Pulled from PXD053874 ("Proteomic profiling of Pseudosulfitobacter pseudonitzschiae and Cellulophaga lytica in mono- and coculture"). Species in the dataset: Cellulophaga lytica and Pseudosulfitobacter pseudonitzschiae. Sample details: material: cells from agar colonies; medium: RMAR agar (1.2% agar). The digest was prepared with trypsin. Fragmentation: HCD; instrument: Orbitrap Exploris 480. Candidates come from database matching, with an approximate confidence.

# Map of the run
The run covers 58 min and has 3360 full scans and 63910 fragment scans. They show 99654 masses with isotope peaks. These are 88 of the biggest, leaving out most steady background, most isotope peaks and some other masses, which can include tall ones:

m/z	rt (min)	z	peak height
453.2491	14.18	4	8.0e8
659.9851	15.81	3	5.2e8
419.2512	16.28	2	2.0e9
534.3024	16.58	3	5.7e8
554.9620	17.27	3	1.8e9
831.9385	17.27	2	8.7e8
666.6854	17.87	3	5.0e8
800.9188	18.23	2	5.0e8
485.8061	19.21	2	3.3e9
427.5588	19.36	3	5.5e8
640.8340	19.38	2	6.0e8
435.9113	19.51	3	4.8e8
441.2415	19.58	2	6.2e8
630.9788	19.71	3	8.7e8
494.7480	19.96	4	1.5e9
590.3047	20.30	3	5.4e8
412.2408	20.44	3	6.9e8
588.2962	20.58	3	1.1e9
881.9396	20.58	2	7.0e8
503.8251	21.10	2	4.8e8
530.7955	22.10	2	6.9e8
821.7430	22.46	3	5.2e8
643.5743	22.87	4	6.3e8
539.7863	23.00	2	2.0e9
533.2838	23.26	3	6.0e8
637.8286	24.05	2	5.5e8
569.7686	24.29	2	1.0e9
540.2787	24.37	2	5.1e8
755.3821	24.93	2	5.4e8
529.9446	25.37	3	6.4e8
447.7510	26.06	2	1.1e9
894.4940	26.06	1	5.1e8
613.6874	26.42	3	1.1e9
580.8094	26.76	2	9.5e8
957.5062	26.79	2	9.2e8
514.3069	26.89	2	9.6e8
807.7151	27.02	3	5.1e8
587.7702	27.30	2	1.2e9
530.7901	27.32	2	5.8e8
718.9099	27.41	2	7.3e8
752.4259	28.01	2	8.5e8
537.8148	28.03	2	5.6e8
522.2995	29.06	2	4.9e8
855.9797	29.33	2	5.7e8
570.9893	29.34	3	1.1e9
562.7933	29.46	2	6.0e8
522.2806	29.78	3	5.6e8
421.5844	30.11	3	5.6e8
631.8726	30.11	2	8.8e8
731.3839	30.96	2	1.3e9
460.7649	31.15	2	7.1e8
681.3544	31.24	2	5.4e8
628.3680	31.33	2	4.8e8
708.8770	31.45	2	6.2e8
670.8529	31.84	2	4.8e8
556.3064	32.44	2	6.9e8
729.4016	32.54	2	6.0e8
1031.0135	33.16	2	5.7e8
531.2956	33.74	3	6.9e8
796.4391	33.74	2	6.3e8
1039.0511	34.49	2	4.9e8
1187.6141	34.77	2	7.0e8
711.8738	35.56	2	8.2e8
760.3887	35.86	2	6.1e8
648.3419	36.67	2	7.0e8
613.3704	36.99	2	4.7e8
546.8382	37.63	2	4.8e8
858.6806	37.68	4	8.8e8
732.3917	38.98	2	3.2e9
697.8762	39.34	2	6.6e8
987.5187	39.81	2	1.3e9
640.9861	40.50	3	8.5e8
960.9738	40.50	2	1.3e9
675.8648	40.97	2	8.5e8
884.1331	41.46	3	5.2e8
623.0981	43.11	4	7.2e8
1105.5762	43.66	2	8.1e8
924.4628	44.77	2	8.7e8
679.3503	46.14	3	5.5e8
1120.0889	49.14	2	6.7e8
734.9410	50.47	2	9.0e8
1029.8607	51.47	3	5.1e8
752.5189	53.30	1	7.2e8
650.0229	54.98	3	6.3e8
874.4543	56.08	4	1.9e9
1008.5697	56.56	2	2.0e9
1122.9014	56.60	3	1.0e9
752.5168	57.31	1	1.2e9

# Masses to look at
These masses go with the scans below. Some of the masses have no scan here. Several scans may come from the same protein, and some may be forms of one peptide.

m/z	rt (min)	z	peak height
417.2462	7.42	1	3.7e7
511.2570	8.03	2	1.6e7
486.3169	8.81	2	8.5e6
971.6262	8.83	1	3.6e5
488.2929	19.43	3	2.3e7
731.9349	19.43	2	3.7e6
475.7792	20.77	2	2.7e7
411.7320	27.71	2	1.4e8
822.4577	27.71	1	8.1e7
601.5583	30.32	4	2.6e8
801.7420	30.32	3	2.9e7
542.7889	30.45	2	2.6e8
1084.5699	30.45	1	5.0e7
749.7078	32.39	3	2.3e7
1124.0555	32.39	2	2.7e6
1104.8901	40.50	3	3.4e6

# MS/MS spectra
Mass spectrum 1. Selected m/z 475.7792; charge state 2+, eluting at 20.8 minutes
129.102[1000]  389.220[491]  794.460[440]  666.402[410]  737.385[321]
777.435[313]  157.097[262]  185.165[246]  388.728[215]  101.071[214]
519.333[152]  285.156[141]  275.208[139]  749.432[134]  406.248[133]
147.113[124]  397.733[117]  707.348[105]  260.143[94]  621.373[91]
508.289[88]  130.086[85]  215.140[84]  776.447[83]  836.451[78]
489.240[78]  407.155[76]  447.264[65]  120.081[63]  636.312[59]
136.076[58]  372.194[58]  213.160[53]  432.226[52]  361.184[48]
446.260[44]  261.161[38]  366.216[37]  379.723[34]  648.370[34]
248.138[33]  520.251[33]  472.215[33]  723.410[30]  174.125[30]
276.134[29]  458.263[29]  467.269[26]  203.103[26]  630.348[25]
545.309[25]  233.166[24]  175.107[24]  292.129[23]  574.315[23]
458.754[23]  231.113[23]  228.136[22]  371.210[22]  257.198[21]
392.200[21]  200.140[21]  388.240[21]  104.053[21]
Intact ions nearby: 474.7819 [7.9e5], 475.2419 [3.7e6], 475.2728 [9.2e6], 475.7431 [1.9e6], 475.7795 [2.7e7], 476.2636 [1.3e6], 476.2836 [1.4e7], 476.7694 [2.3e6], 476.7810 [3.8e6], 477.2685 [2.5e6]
Peptide candidates: {"GVQFLMKK": 0.99}
Source protein: Dihydrolipoyl dehydrogenase (Celly_0193, F0RGK3)
Peak annotations: 129.102 (a2), 389.220 (y3-NH3), 794.460 (y6), 666.402 (y5), 777.435 (y6-NH3), 157.097 (b2), 101.071 (Q immonium), 519.333 (y4), 285.156 (b3), 275.208 (y2), 406.248 (y3), 147.113 (y1), 397.733 (y6 2+), 260.143 (internal MK), 130.086 (y1-NH3), 447.264 (y7 2+), 120.081 (F immonium), 432.226 (b4), 261.161 (internal FL), 248.138 (internal QF-CO), 276.134 (internal QF), 467.269 (parent-NH3 2+), 545.309 (b5), 233.166 (internal FL-CO), 228.136 (internal VQ), 257.198 (y2-H2O), 392.200 (internal FLM), 200.140 (internal VQ-CO), 388.240 (y3-H2O), 104.053 (M immonium)

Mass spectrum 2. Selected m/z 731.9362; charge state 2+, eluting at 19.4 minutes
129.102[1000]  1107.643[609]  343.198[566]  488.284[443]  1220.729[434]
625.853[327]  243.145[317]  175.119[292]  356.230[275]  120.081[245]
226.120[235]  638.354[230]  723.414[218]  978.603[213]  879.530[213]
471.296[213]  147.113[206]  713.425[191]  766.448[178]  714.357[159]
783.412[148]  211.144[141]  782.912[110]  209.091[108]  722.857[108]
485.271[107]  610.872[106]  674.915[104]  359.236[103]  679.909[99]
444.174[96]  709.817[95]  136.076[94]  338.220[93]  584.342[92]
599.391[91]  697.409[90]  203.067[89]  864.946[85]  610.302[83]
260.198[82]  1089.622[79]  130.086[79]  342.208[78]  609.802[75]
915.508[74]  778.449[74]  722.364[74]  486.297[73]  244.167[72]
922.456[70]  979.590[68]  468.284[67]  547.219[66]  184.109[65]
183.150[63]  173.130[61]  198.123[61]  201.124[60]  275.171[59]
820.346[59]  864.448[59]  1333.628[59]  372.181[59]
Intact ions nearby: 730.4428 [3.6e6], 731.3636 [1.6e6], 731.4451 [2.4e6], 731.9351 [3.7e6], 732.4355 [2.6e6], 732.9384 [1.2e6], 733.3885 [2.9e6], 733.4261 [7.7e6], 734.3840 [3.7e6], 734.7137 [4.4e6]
Peptide candidates: {"NKIEVIKGYGTLK": 0.99}
Source protein: Dihydrolipoyl dehydrogenase (Celly_0193, F0RGK3)
Peak annotations: 129.102 (y1-H2O), 1107.643 (y10), 1220.729 (y11), 243.145 (b2), 356.230 (b3), 226.120 (b2-NH3), 638.354 (y6), 978.603 (y9), 879.530 (y8), 147.113 (y1), 766.448 (y7), 485.271 (b4), 610.872 (y11 2+), 674.915 (y12 2+), 136.076 (Y immonium), 338.220 (b3-H2O), 584.342 (b5), 260.198 (y2), 1089.622 (y10-H2O), 130.086 (y1-NH3)

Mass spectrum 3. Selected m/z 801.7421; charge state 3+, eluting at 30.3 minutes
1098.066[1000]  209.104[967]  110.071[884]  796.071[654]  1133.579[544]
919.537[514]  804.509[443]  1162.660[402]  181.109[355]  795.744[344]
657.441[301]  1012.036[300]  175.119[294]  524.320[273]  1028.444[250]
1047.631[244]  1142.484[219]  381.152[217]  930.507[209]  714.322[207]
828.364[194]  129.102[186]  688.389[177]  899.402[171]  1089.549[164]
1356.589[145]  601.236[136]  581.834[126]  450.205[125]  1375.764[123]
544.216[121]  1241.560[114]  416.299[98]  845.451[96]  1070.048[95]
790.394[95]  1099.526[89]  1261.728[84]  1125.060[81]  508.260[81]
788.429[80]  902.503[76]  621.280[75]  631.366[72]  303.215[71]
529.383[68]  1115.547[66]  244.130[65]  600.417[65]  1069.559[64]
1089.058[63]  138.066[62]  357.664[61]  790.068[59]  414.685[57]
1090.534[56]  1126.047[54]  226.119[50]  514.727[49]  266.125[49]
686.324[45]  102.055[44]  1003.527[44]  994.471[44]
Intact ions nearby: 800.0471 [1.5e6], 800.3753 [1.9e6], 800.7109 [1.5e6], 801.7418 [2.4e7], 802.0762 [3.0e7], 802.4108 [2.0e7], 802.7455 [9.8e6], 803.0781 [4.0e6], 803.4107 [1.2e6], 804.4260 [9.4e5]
Peptide candidates: {"HAGDYGLNAENVDKDFGAIIKR": 0.99}
Source protein: Dihydrolipoyl dehydrogenase (Celly_0193, F0RGK3)
Peak annotations: 1098.066 (y20 2+), 209.104 (b2), 110.071 (H immonium), 796.071 (parent-NH3 3+), 1133.579 (y21 2+), 919.537 (y8), 804.509 (y7), 1162.660 (y10), 181.109 (a2), 795.744 (parent-H2O 3+), 657.441 (y6), 1012.036 (y18 2+), 175.119 (y1), 524.320 (y9 2+), 1028.444 (b10), 1047.631 (y9), 1142.484 (b11), 381.152 (b4), 930.507 (y17 2+), 714.322 (b7), 828.364 (b8), 688.389 (y12 2+), 899.402 (b9), 1089.549 (y20-NH3 2+), 1356.589 (b13), 601.236 (b6), 581.834 (y10 2+), 450.205 (b9 2+), 1375.764 (y12), 544.216 (b5), 1241.560 (b12), 416.299 (y3), 845.451 (y15 2+), 1261.728 (y11), 1125.060 (y21-NH3 2+), 788.429 (y14 2+), 902.503 (y8-NH3), 621.280 (b12 2+), 631.366 (y11 2+), 303.215 (y2), 529.383 (y4), 244.130 (internal DK), 600.417 (y5), 1069.559 (y19 2+), 1089.058 (y20-H2O 2+), 357.664 (b7 2+), 414.685 (b8 2+), 514.727 (b10 2+), 266.125 (b3), 686.324 (a7), 102.055 (E immonium), 1003.527 (y18-NH3 2+), 994.471 (b19 2+)

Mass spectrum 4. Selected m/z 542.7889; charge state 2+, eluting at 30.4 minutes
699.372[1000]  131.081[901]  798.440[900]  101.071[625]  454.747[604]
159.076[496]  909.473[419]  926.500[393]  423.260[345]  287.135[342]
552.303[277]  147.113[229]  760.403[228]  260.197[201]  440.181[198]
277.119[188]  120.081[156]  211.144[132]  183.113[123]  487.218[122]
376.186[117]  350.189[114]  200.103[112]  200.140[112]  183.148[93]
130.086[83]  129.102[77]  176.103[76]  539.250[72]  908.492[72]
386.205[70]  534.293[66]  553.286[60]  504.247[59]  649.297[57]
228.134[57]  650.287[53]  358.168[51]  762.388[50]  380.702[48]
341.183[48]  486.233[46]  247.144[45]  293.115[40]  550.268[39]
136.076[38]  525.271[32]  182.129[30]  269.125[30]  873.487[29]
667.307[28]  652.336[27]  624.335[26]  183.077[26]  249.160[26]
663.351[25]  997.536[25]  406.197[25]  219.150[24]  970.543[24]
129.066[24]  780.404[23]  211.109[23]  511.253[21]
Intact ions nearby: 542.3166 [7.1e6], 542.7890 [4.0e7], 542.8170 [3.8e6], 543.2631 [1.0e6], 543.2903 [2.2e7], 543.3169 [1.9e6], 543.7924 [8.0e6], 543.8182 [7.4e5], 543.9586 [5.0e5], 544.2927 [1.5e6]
Peptide candidates: {"SAQVFEYLK": 0.99}
Source protein: Dihydrolipoyl dehydrogenase (Celly_0193, F0RGK3)
Peak annotations: 699.372 (y5), 131.081 (a2), 798.440 (y6), 101.071 (Q immonium), 454.747 (y7-H2O 2+), 159.076 (b2), 909.473 (y7-NH3), 926.500 (y7), 423.260 (y3), 287.135 (b3), 552.303 (y4), 147.113 (y1), 260.197 (y2), 440.181 (internal FEY), 277.119 (internal FE), 120.081 (F immonium), 376.186 (internal VFE), 350.189 (y5 2+), 200.103 (internal AQ), 200.140 (internal QV-CO), 130.086 (y1-NH3), 129.102 (y1-H2O), 539.250 (internal VFEY), 908.492 (y7-H2O), 386.205 (b4), 534.293 (y4-H2O), 504.247 (internal QVFE), 228.134 (internal QV), 341.183 (y5-H2O 2+), 247.144 (internal VF), 293.115 (internal EY), 136.076 (Y immonium), 269.125 (b3-H2O), 997.536 (y8), 406.197 (internal EYL), 219.150 (internal VF-CO)
Further peaks fit a co-eluting peptide: LPIPIMGSQK, charge 2, m/z 542.32; its peaks: 211.144 (b2), 550.268 (y5), 663.351 (y6), 760.403 (y7), 873.487 (y8), 970.543 (y9)

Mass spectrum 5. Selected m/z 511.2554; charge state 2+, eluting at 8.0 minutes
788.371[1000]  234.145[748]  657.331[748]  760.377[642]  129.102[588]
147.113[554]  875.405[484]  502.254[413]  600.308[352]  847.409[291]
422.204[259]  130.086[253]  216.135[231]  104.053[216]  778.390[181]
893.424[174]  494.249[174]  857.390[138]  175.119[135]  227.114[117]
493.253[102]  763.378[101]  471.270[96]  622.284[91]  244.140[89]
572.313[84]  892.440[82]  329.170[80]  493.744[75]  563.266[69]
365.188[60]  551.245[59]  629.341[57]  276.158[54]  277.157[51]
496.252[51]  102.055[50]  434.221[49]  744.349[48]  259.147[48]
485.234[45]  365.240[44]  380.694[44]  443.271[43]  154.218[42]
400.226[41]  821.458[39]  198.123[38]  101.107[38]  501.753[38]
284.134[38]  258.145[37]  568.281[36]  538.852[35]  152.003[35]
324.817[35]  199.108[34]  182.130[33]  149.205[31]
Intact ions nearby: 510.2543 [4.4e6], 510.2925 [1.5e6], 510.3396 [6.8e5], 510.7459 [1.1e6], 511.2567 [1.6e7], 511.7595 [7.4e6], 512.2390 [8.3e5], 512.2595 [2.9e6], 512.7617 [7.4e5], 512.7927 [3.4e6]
Peptide candidates: {"SRGVAEGMSK": 0.90}
Source protein: Dihydrolipoyl dehydrogenase (Celly_0193, F0RGK3)
Peak annotations: 788.371 (b8), 234.145 (y2), 657.331 (b7), 760.377 (y8-H2O), 129.102 (y1-H2O), 147.113 (y1), 875.405 (b9), 502.254 (parent-H2O 2+), 600.308 (b6), 847.409 (a9), 422.204 (y4), 130.086 (y1-NH3), 216.135 (y2-H2O), 104.053 (M immonium), 778.390 (y8), 857.390 (b9-H2O), 227.114 (b2-NH3), 471.270 (b5), 622.284 (y6), 244.140 (b2), 572.313 (a6), 329.170 (b7 2+), 365.188 (y3), 551.245 (y5), 102.055 (E immonium), 380.694 (y8-H2O 2+), 443.271 (a5), 400.226 (b4), 101.107 (K immonium), 284.134 (b3-NH3)

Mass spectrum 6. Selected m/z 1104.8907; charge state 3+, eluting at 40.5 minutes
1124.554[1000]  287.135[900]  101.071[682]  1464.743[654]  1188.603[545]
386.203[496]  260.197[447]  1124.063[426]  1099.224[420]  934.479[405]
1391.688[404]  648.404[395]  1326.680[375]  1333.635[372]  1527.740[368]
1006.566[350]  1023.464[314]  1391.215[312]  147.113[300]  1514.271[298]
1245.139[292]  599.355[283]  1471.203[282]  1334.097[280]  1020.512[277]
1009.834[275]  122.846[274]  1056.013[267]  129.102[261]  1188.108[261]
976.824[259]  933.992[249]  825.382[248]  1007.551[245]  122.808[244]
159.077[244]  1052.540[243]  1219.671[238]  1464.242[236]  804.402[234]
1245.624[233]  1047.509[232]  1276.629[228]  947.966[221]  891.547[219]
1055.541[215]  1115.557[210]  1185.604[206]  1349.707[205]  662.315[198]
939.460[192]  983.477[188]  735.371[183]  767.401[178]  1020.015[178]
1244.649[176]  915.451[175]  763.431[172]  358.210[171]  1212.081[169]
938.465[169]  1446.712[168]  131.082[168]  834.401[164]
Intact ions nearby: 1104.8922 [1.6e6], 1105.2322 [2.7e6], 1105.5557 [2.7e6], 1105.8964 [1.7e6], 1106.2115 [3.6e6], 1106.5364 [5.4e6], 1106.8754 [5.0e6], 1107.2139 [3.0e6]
Compared with scan 4, this peptide measures about 2228.09 Da heavier. The peaks in common include scan 4's b2, b3, b4, y1 and y2. Shifted by that mass, divided by the ion's charge: scan 4's y5 2+ to 1464.242 (y26 2+ here).
Peptide candidates: {"SAQVFEYLKHAGDYGLNAENVDKDFGAIIK": 0.99}
Source protein: Dihydrolipoyl dehydrogenase (Celly_0193, F0RGK3)
Peak annotations: 287.135 (b3), 101.071 (Q immonium), 1464.743 (y26 2+ M+1), 1188.603 (y22 2+ M+1), 386.203 (b4), 260.197 (y2), 1124.063 (y21 2+), 1099.224 (parent-NH3 3+), 648.404 (y6), 1006.566 (y9), 147.113 (y1), 1020.512 (y19 2+ M+1), 129.102 (y1-H2O), 1188.108 (y22 2+), 933.992 (y17 2+), 825.382 (b7), 159.077 (b2), 1219.671 (y11), 1464.242 (y26 2+), 1047.509 (b19 2+), 891.547 (y8), 1055.541 (y20 2+), 1115.557 (y21-NH3 2+), 1185.604 (b10-H2O), 662.315 (b6), 767.401 (y14 2+), 1020.015 (y19 2+), 1244.649 (y23 2+), 763.431 (y7), 358.210 (a4), 938.465 (b8), 1446.712 (b13), 131.082 (a2)

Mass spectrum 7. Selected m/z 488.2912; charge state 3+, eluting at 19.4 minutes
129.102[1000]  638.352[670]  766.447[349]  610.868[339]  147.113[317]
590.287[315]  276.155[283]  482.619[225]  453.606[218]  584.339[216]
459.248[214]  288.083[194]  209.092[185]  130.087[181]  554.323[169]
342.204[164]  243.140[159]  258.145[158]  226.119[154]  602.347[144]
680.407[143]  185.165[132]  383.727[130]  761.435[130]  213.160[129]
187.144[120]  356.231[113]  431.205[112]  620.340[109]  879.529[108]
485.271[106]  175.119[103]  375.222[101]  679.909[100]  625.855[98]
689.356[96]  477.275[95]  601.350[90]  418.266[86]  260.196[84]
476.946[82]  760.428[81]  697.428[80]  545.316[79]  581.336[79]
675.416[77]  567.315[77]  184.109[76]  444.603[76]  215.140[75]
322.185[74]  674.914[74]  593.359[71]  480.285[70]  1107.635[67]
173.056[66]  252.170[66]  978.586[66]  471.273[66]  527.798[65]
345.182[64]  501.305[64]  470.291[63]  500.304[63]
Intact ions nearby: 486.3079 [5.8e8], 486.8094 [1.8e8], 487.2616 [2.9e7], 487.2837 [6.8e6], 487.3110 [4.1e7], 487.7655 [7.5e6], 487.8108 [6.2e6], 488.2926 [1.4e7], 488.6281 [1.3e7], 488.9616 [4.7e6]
The same neutral mass as scan 2, at another charge and at about the same time. Recurring here: that scan's y2, y6, y7, y8, y9, y10, y11 2+ and y12 2+.
Peptide candidates: {"NKIEVIKGYGTLK": 0.90}
Source protein: Dihydrolipoyl dehydrogenase (Celly_0193, F0RGK3)
Peak annotations: 129.102 (y1-H2O), 638.352 (y6), 766.447 (y7), 610.868 (y11 2+), 147.113 (y1), 482.619 (parent-NH3 3+), 584.339 (b5), 130.087 (y1-NH3), 554.323 (y10 2+), 342.204 (internal IEV), 243.140 (b2), 226.119 (b2-NH3), 602.347 (b11 2+), 680.407 (b6-NH3), 185.165 (internal VI-CO), 383.727 (y7 2+), 213.160 (internal VI), 187.144 (internal TL-CO), 356.231 (b3), 620.340 (y6-H2O), 879.529 (y8), 485.271 (b4), 418.266 (y4), 260.196 (y2), 697.428 (b6), 545.316 (y10-H2O 2+), 581.336 (y5), 675.416 (y12 2+ M+1), 567.315 (b5-NH3), 215.140 (internal TL), 674.914 (y12 2+), 1107.635 (y10), 978.586 (y9)
Further peaks fit a co-eluting peptide: DGDVMHFR, charge 2, m/z 488.72; its peaks: 173.056 (b2), 175.119 (y1), 288.083 (b3), 322.185 (y2), 459.248 (y3), 590.287 (y4), 689.356 (y5)

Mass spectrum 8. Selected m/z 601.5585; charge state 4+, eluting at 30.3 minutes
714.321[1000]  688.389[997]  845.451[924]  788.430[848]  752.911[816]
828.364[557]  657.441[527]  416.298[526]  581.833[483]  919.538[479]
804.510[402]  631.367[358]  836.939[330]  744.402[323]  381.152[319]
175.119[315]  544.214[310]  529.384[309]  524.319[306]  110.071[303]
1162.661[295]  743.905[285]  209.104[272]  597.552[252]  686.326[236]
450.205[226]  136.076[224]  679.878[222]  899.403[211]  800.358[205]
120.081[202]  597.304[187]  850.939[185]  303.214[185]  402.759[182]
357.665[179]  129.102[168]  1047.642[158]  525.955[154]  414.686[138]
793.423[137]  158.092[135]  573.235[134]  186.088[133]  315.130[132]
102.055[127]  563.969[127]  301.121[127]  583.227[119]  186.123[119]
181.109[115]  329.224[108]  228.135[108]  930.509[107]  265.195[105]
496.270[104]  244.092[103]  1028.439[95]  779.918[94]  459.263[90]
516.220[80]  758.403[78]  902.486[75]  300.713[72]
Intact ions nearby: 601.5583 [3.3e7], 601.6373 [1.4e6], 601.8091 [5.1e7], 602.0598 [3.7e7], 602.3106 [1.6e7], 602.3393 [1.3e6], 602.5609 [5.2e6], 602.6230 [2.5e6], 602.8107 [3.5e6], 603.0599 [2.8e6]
The same neutral mass as scan 3, at another charge and at about the same time. The peaks in common include that scan's y9 2+, y10, y10 2+, y11 2+, y12 2+, y14 2+, y15 2+ and y17 2+.
Peptide candidates: {"HAGDYGLNAENVDKDFGAIIKR": 0.99}
Source protein: Dihydrolipoyl dehydrogenase (Celly_0193, F0RGK3)
Peak annotations: 714.321 (b7), 688.389 (y12 2+), 845.451 (y15 2+), 788.430 (y14 2+), 752.911 (y13 2+), 828.364 (b8), 657.441 (y6), 416.298 (y3), 581.833 (y10 2+), 919.538 (y8), 804.510 (y7), 631.367 (y11 2+), 836.939 (y15-NH3 2+), 744.402 (y13-NH3 2+), 381.152 (b4), 175.119 (y1), 544.214 (b5), 529.384 (y4), 524.319 (y9 2+), 110.071 (H immonium), 1162.661 (y10), 743.905 (y13-H2O 2+), 209.104 (b2), 597.552 (parent-NH3 4+ M+1), 686.326 (a7), 450.205 (b9 2+), 136.076 (Y immonium), 679.878 (y12-NH3 2+), 899.403 (b9), 800.358 (b15 2+), 120.081 (F immonium), 597.304 (parent-NH3 4+), 303.214 (y2), 402.759 (y7 2+), 357.665 (b7 2+), 1047.642 (y9), 525.955 (y14 3+), 414.686 (b8 2+), 158.092 (y1-NH3), 186.088 (internal NA), 315.130 (internal NAE), 102.055 (E immonium), 563.969 (y15 3+), 301.121 (b6 2+), 583.227 (b6-H2O), 181.109 (a2), 329.224 (y6 2+), 228.135 (internal LN), 930.509 (y17 2+), 265.195 (y4 2+), 244.092 (internal EN), 1028.439 (b10), 779.918 (y14-NH3 2+), 459.263 (y12 3+), 516.220 (a5), 300.713 (y5 2+)

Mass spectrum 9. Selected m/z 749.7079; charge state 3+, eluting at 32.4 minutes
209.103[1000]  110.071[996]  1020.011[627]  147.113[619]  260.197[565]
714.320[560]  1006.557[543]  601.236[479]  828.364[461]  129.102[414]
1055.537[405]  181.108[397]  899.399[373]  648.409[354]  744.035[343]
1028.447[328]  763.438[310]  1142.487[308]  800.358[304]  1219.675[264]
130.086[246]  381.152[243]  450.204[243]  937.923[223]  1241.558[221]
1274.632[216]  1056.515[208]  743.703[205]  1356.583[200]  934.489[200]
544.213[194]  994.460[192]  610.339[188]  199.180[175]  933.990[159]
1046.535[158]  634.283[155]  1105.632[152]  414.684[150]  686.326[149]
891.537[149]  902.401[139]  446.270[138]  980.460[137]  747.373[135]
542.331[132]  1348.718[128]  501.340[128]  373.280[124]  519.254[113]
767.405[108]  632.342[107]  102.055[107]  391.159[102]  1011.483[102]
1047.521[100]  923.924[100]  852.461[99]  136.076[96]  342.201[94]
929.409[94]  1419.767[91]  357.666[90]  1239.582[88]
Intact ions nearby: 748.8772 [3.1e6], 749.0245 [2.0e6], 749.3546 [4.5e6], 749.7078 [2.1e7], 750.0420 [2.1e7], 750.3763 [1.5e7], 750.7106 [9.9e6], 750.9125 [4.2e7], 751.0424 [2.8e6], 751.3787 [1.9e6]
Against scan 3, the neutral mass is about 156.10 Da lighter. Recurring here: that scan's b8 2+, b9, b9 2+, b10, b11, b12, b13 and b19 2+. Shifted by that mass: scan 3's y2 to 147.113 (y1 here), y3 to 260.197 (y2 here), y4 to 373.280 (y3 here), y6 to 501.340 (y5 here), y7 to 648.409 (y6 here).
Peptide candidates: {"HAGDYGLNAENVDKDFGAIIK": 0.99}
Source protein: Dihydrolipoyl dehydrogenase (Celly_0193, F0RGK3)
Peak annotations: 209.103 (b2), 110.071 (H immonium), 1020.011 (y19 2+), 147.113 (y1), 260.197 (y2), 714.320 (b7), 1006.557 (y9), 601.236 (b6), 828.364 (b8), 129.102 (y1-H2O), 1055.537 (y20 2+), 181.108 (a2), 899.399 (b9), 648.409 (y6), 744.035 (parent-NH3 3+), 1028.447 (b10), 763.438 (y7), 1142.487 (b11), 800.358 (b15 2+), 1219.675 (y11), 130.086 (y1-NH3), 381.152 (b4), 450.204 (b9 2+), 937.923 (b18 2+), 1241.558 (b12), 743.703 (parent-H2O 3+), 1356.583 (b13), 934.489 (y17 2+ M+1), 544.213 (b5), 994.460 (b19 2+), 610.339 (y11 2+), 933.990 (y17 2+), 1046.535 (y20-H2O 2+), 1105.632 (y10), 414.684 (b8 2+), 686.326 (a7), 891.537 (y8), 902.401 (b17 2+), 446.270 (y8 2+), 1348.718 (y12), 501.340 (y5), 373.280 (y3), 767.405 (y14 2+), 102.055 (E immonium), 391.159 (internal DFGA), 1011.483 (y19-NH3 2+), 852.461 (y16 2+), 136.076 (Y immonium), 929.409 (b18-NH3 2+), 1419.767 (y13), 357.666 (b7 2+)

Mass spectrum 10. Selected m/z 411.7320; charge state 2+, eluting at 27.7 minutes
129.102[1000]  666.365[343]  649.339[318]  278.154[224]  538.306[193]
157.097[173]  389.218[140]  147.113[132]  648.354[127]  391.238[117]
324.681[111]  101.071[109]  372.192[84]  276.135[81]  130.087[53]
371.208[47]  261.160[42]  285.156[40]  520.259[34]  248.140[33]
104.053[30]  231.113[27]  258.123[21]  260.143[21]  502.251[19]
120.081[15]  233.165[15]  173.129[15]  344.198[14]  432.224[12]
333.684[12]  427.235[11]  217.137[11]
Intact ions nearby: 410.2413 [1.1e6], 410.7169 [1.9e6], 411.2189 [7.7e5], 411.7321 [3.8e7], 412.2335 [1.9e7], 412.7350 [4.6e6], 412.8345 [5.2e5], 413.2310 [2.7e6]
Against scan 1, this peptide measures about 128.09 Da lighter. Recurring here: scan 1's b2, b3, b4 and y1. Shifted by that mass, divided by the ion's charge: that scan's y3 to 278.154 (y2 here), y4 to 391.238 (y3 here), y5 to 538.306 (y4 here), y6 to 666.365 (y5 here), y6 2+ to 333.684 (y5 2+ here).
Peptide candidates: {"GVQFLMK": 0.99}
Source protein: Dihydrolipoyl dehydrogenase (Celly_0193, F0RGK3)
Peak annotations: 129.102 (a2), 666.365 (y5), 649.339 (y5-NH3), 278.154 (y2), 538.306 (y4), 157.097 (b2), 389.218 (internal QFL), 147.113 (y1), 391.238 (y3), 101.071 (Q immonium), 276.135 (internal QF), 130.087 (y1-NH3), 261.160 (internal FL), 285.156 (b3), 520.259 (internal QFLM), 248.140 (internal QF-CO), 104.053 (M immonium), 260.143 (y2-H2O), 120.081 (F immonium), 233.165 (internal FL-CO), 432.224 (b4), 333.684 (y5 2+)

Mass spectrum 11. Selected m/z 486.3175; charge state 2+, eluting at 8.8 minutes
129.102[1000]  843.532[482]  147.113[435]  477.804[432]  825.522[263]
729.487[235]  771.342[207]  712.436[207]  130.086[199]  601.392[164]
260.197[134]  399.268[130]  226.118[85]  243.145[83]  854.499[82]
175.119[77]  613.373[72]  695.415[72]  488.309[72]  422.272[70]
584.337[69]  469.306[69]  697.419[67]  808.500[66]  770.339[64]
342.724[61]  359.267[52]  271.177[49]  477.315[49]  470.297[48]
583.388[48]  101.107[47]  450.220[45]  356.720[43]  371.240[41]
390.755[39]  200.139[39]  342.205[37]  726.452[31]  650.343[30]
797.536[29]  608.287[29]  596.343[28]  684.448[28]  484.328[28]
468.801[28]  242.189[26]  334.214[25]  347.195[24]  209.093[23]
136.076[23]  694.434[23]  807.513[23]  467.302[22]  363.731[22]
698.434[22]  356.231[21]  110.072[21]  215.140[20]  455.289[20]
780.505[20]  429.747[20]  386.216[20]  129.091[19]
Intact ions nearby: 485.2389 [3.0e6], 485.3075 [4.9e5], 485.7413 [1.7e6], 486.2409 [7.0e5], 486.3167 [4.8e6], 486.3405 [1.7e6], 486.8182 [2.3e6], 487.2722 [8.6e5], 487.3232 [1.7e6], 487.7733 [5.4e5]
Peptide candidates: {"KNKIEVIK": 0.99}
Source protein: Dihydrolipoyl dehydrogenase (Celly_0193, F0RGK3)
Peak annotations: 129.102 (y1-H2O), 843.532 (y7), 147.113 (y1), 477.804 (parent-NH3 2+), 825.522 (b7), 729.487 (y6), 712.436 (b6), 130.086 (y1-NH3), 601.392 (y5), 260.197 (y2), 226.118 (b2-NH3), 243.145 (b2), 613.373 (b5), 695.415 (b6-NH3), 488.309 (y4), 422.272 (y7 2+), 808.500 (b7-NH3), 359.267 (y3), 477.315 (parent-H2O 2+), 470.297 (y4-H2O), 583.388 (y5-H2O), 101.107 (a1), 356.720 (b6 2+), 371.240 (b3), 342.205 (internal IEV), 596.343 (b5-NH3), 484.328 (b4), 242.189 (y2-H2O), 694.434 (b6-H2O), 807.513 (b7-H2O), 467.302 (b4-NH3), 356.231 (internal NKI), 455.289 (internal IEVI)

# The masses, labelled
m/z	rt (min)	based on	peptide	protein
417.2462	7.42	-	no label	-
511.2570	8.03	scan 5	SRGVAEGMSK	Dihydrolipoyl dehydrogenase (F0RGK3)
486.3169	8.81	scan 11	KNKIEVIK	Dihydrolipoyl dehydrogenase (F0RGK3)
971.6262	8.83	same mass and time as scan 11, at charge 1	KNKIEVIK	Dihydrolipoyl dehydrogenase (F0RGK3)
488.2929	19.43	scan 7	NKIEVIKGYGTLK	Dihydrolipoyl dehydrogenase (F0RGK3)
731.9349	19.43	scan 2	NKIEVIKGYGTLK	Dihydrolipoyl dehydrogenase (F0RGK3)
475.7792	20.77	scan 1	GVQFLMKK	Dihydrolipoyl dehydrogenase (F0RGK3)
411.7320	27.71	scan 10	GVQFLMK	Dihydrolipoyl dehydrogenase (F0RGK3)
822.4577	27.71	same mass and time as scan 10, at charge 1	GVQFLMK	Dihydrolipoyl dehydrogenase (F0RGK3)
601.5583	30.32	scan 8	HAGDYGLNAENVDKDFGAIIKR	Dihydrolipoyl dehydrogenase (F0RGK3)
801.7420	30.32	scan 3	HAGDYGLNAENVDKDFGAIIKR	Dihydrolipoyl dehydrogenase (F0RGK3)
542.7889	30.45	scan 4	SAQVFEYLK	Dihydrolipoyl dehydrogenase (F0RGK3)
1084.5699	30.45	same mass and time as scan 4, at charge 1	SAQVFEYLK	Dihydrolipoyl dehydrogenase (F0RGK3)
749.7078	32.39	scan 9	HAGDYGLNAENVDKDFGAIIK	Dihydrolipoyl dehydrogenase (F0RGK3)
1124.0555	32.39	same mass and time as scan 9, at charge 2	HAGDYGLNAENVDKDFGAIIK	Dihydrolipoyl dehydrogenase (F0RGK3)
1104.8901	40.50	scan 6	SAQVFEYLKHAGDYGLNAENVDKDFGAIIK	Dihydrolipoyl dehydrogenase (F0RGK3)

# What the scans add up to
- Scans 1, 2, 3, 4, 5, 6, 7, 8, 9, 10 and 11: 9 peptides of Dihydrolipoyl dehydrogenase (Celly_0193, F0RGK3). These scans cover residues 55-116 of its 463 residues.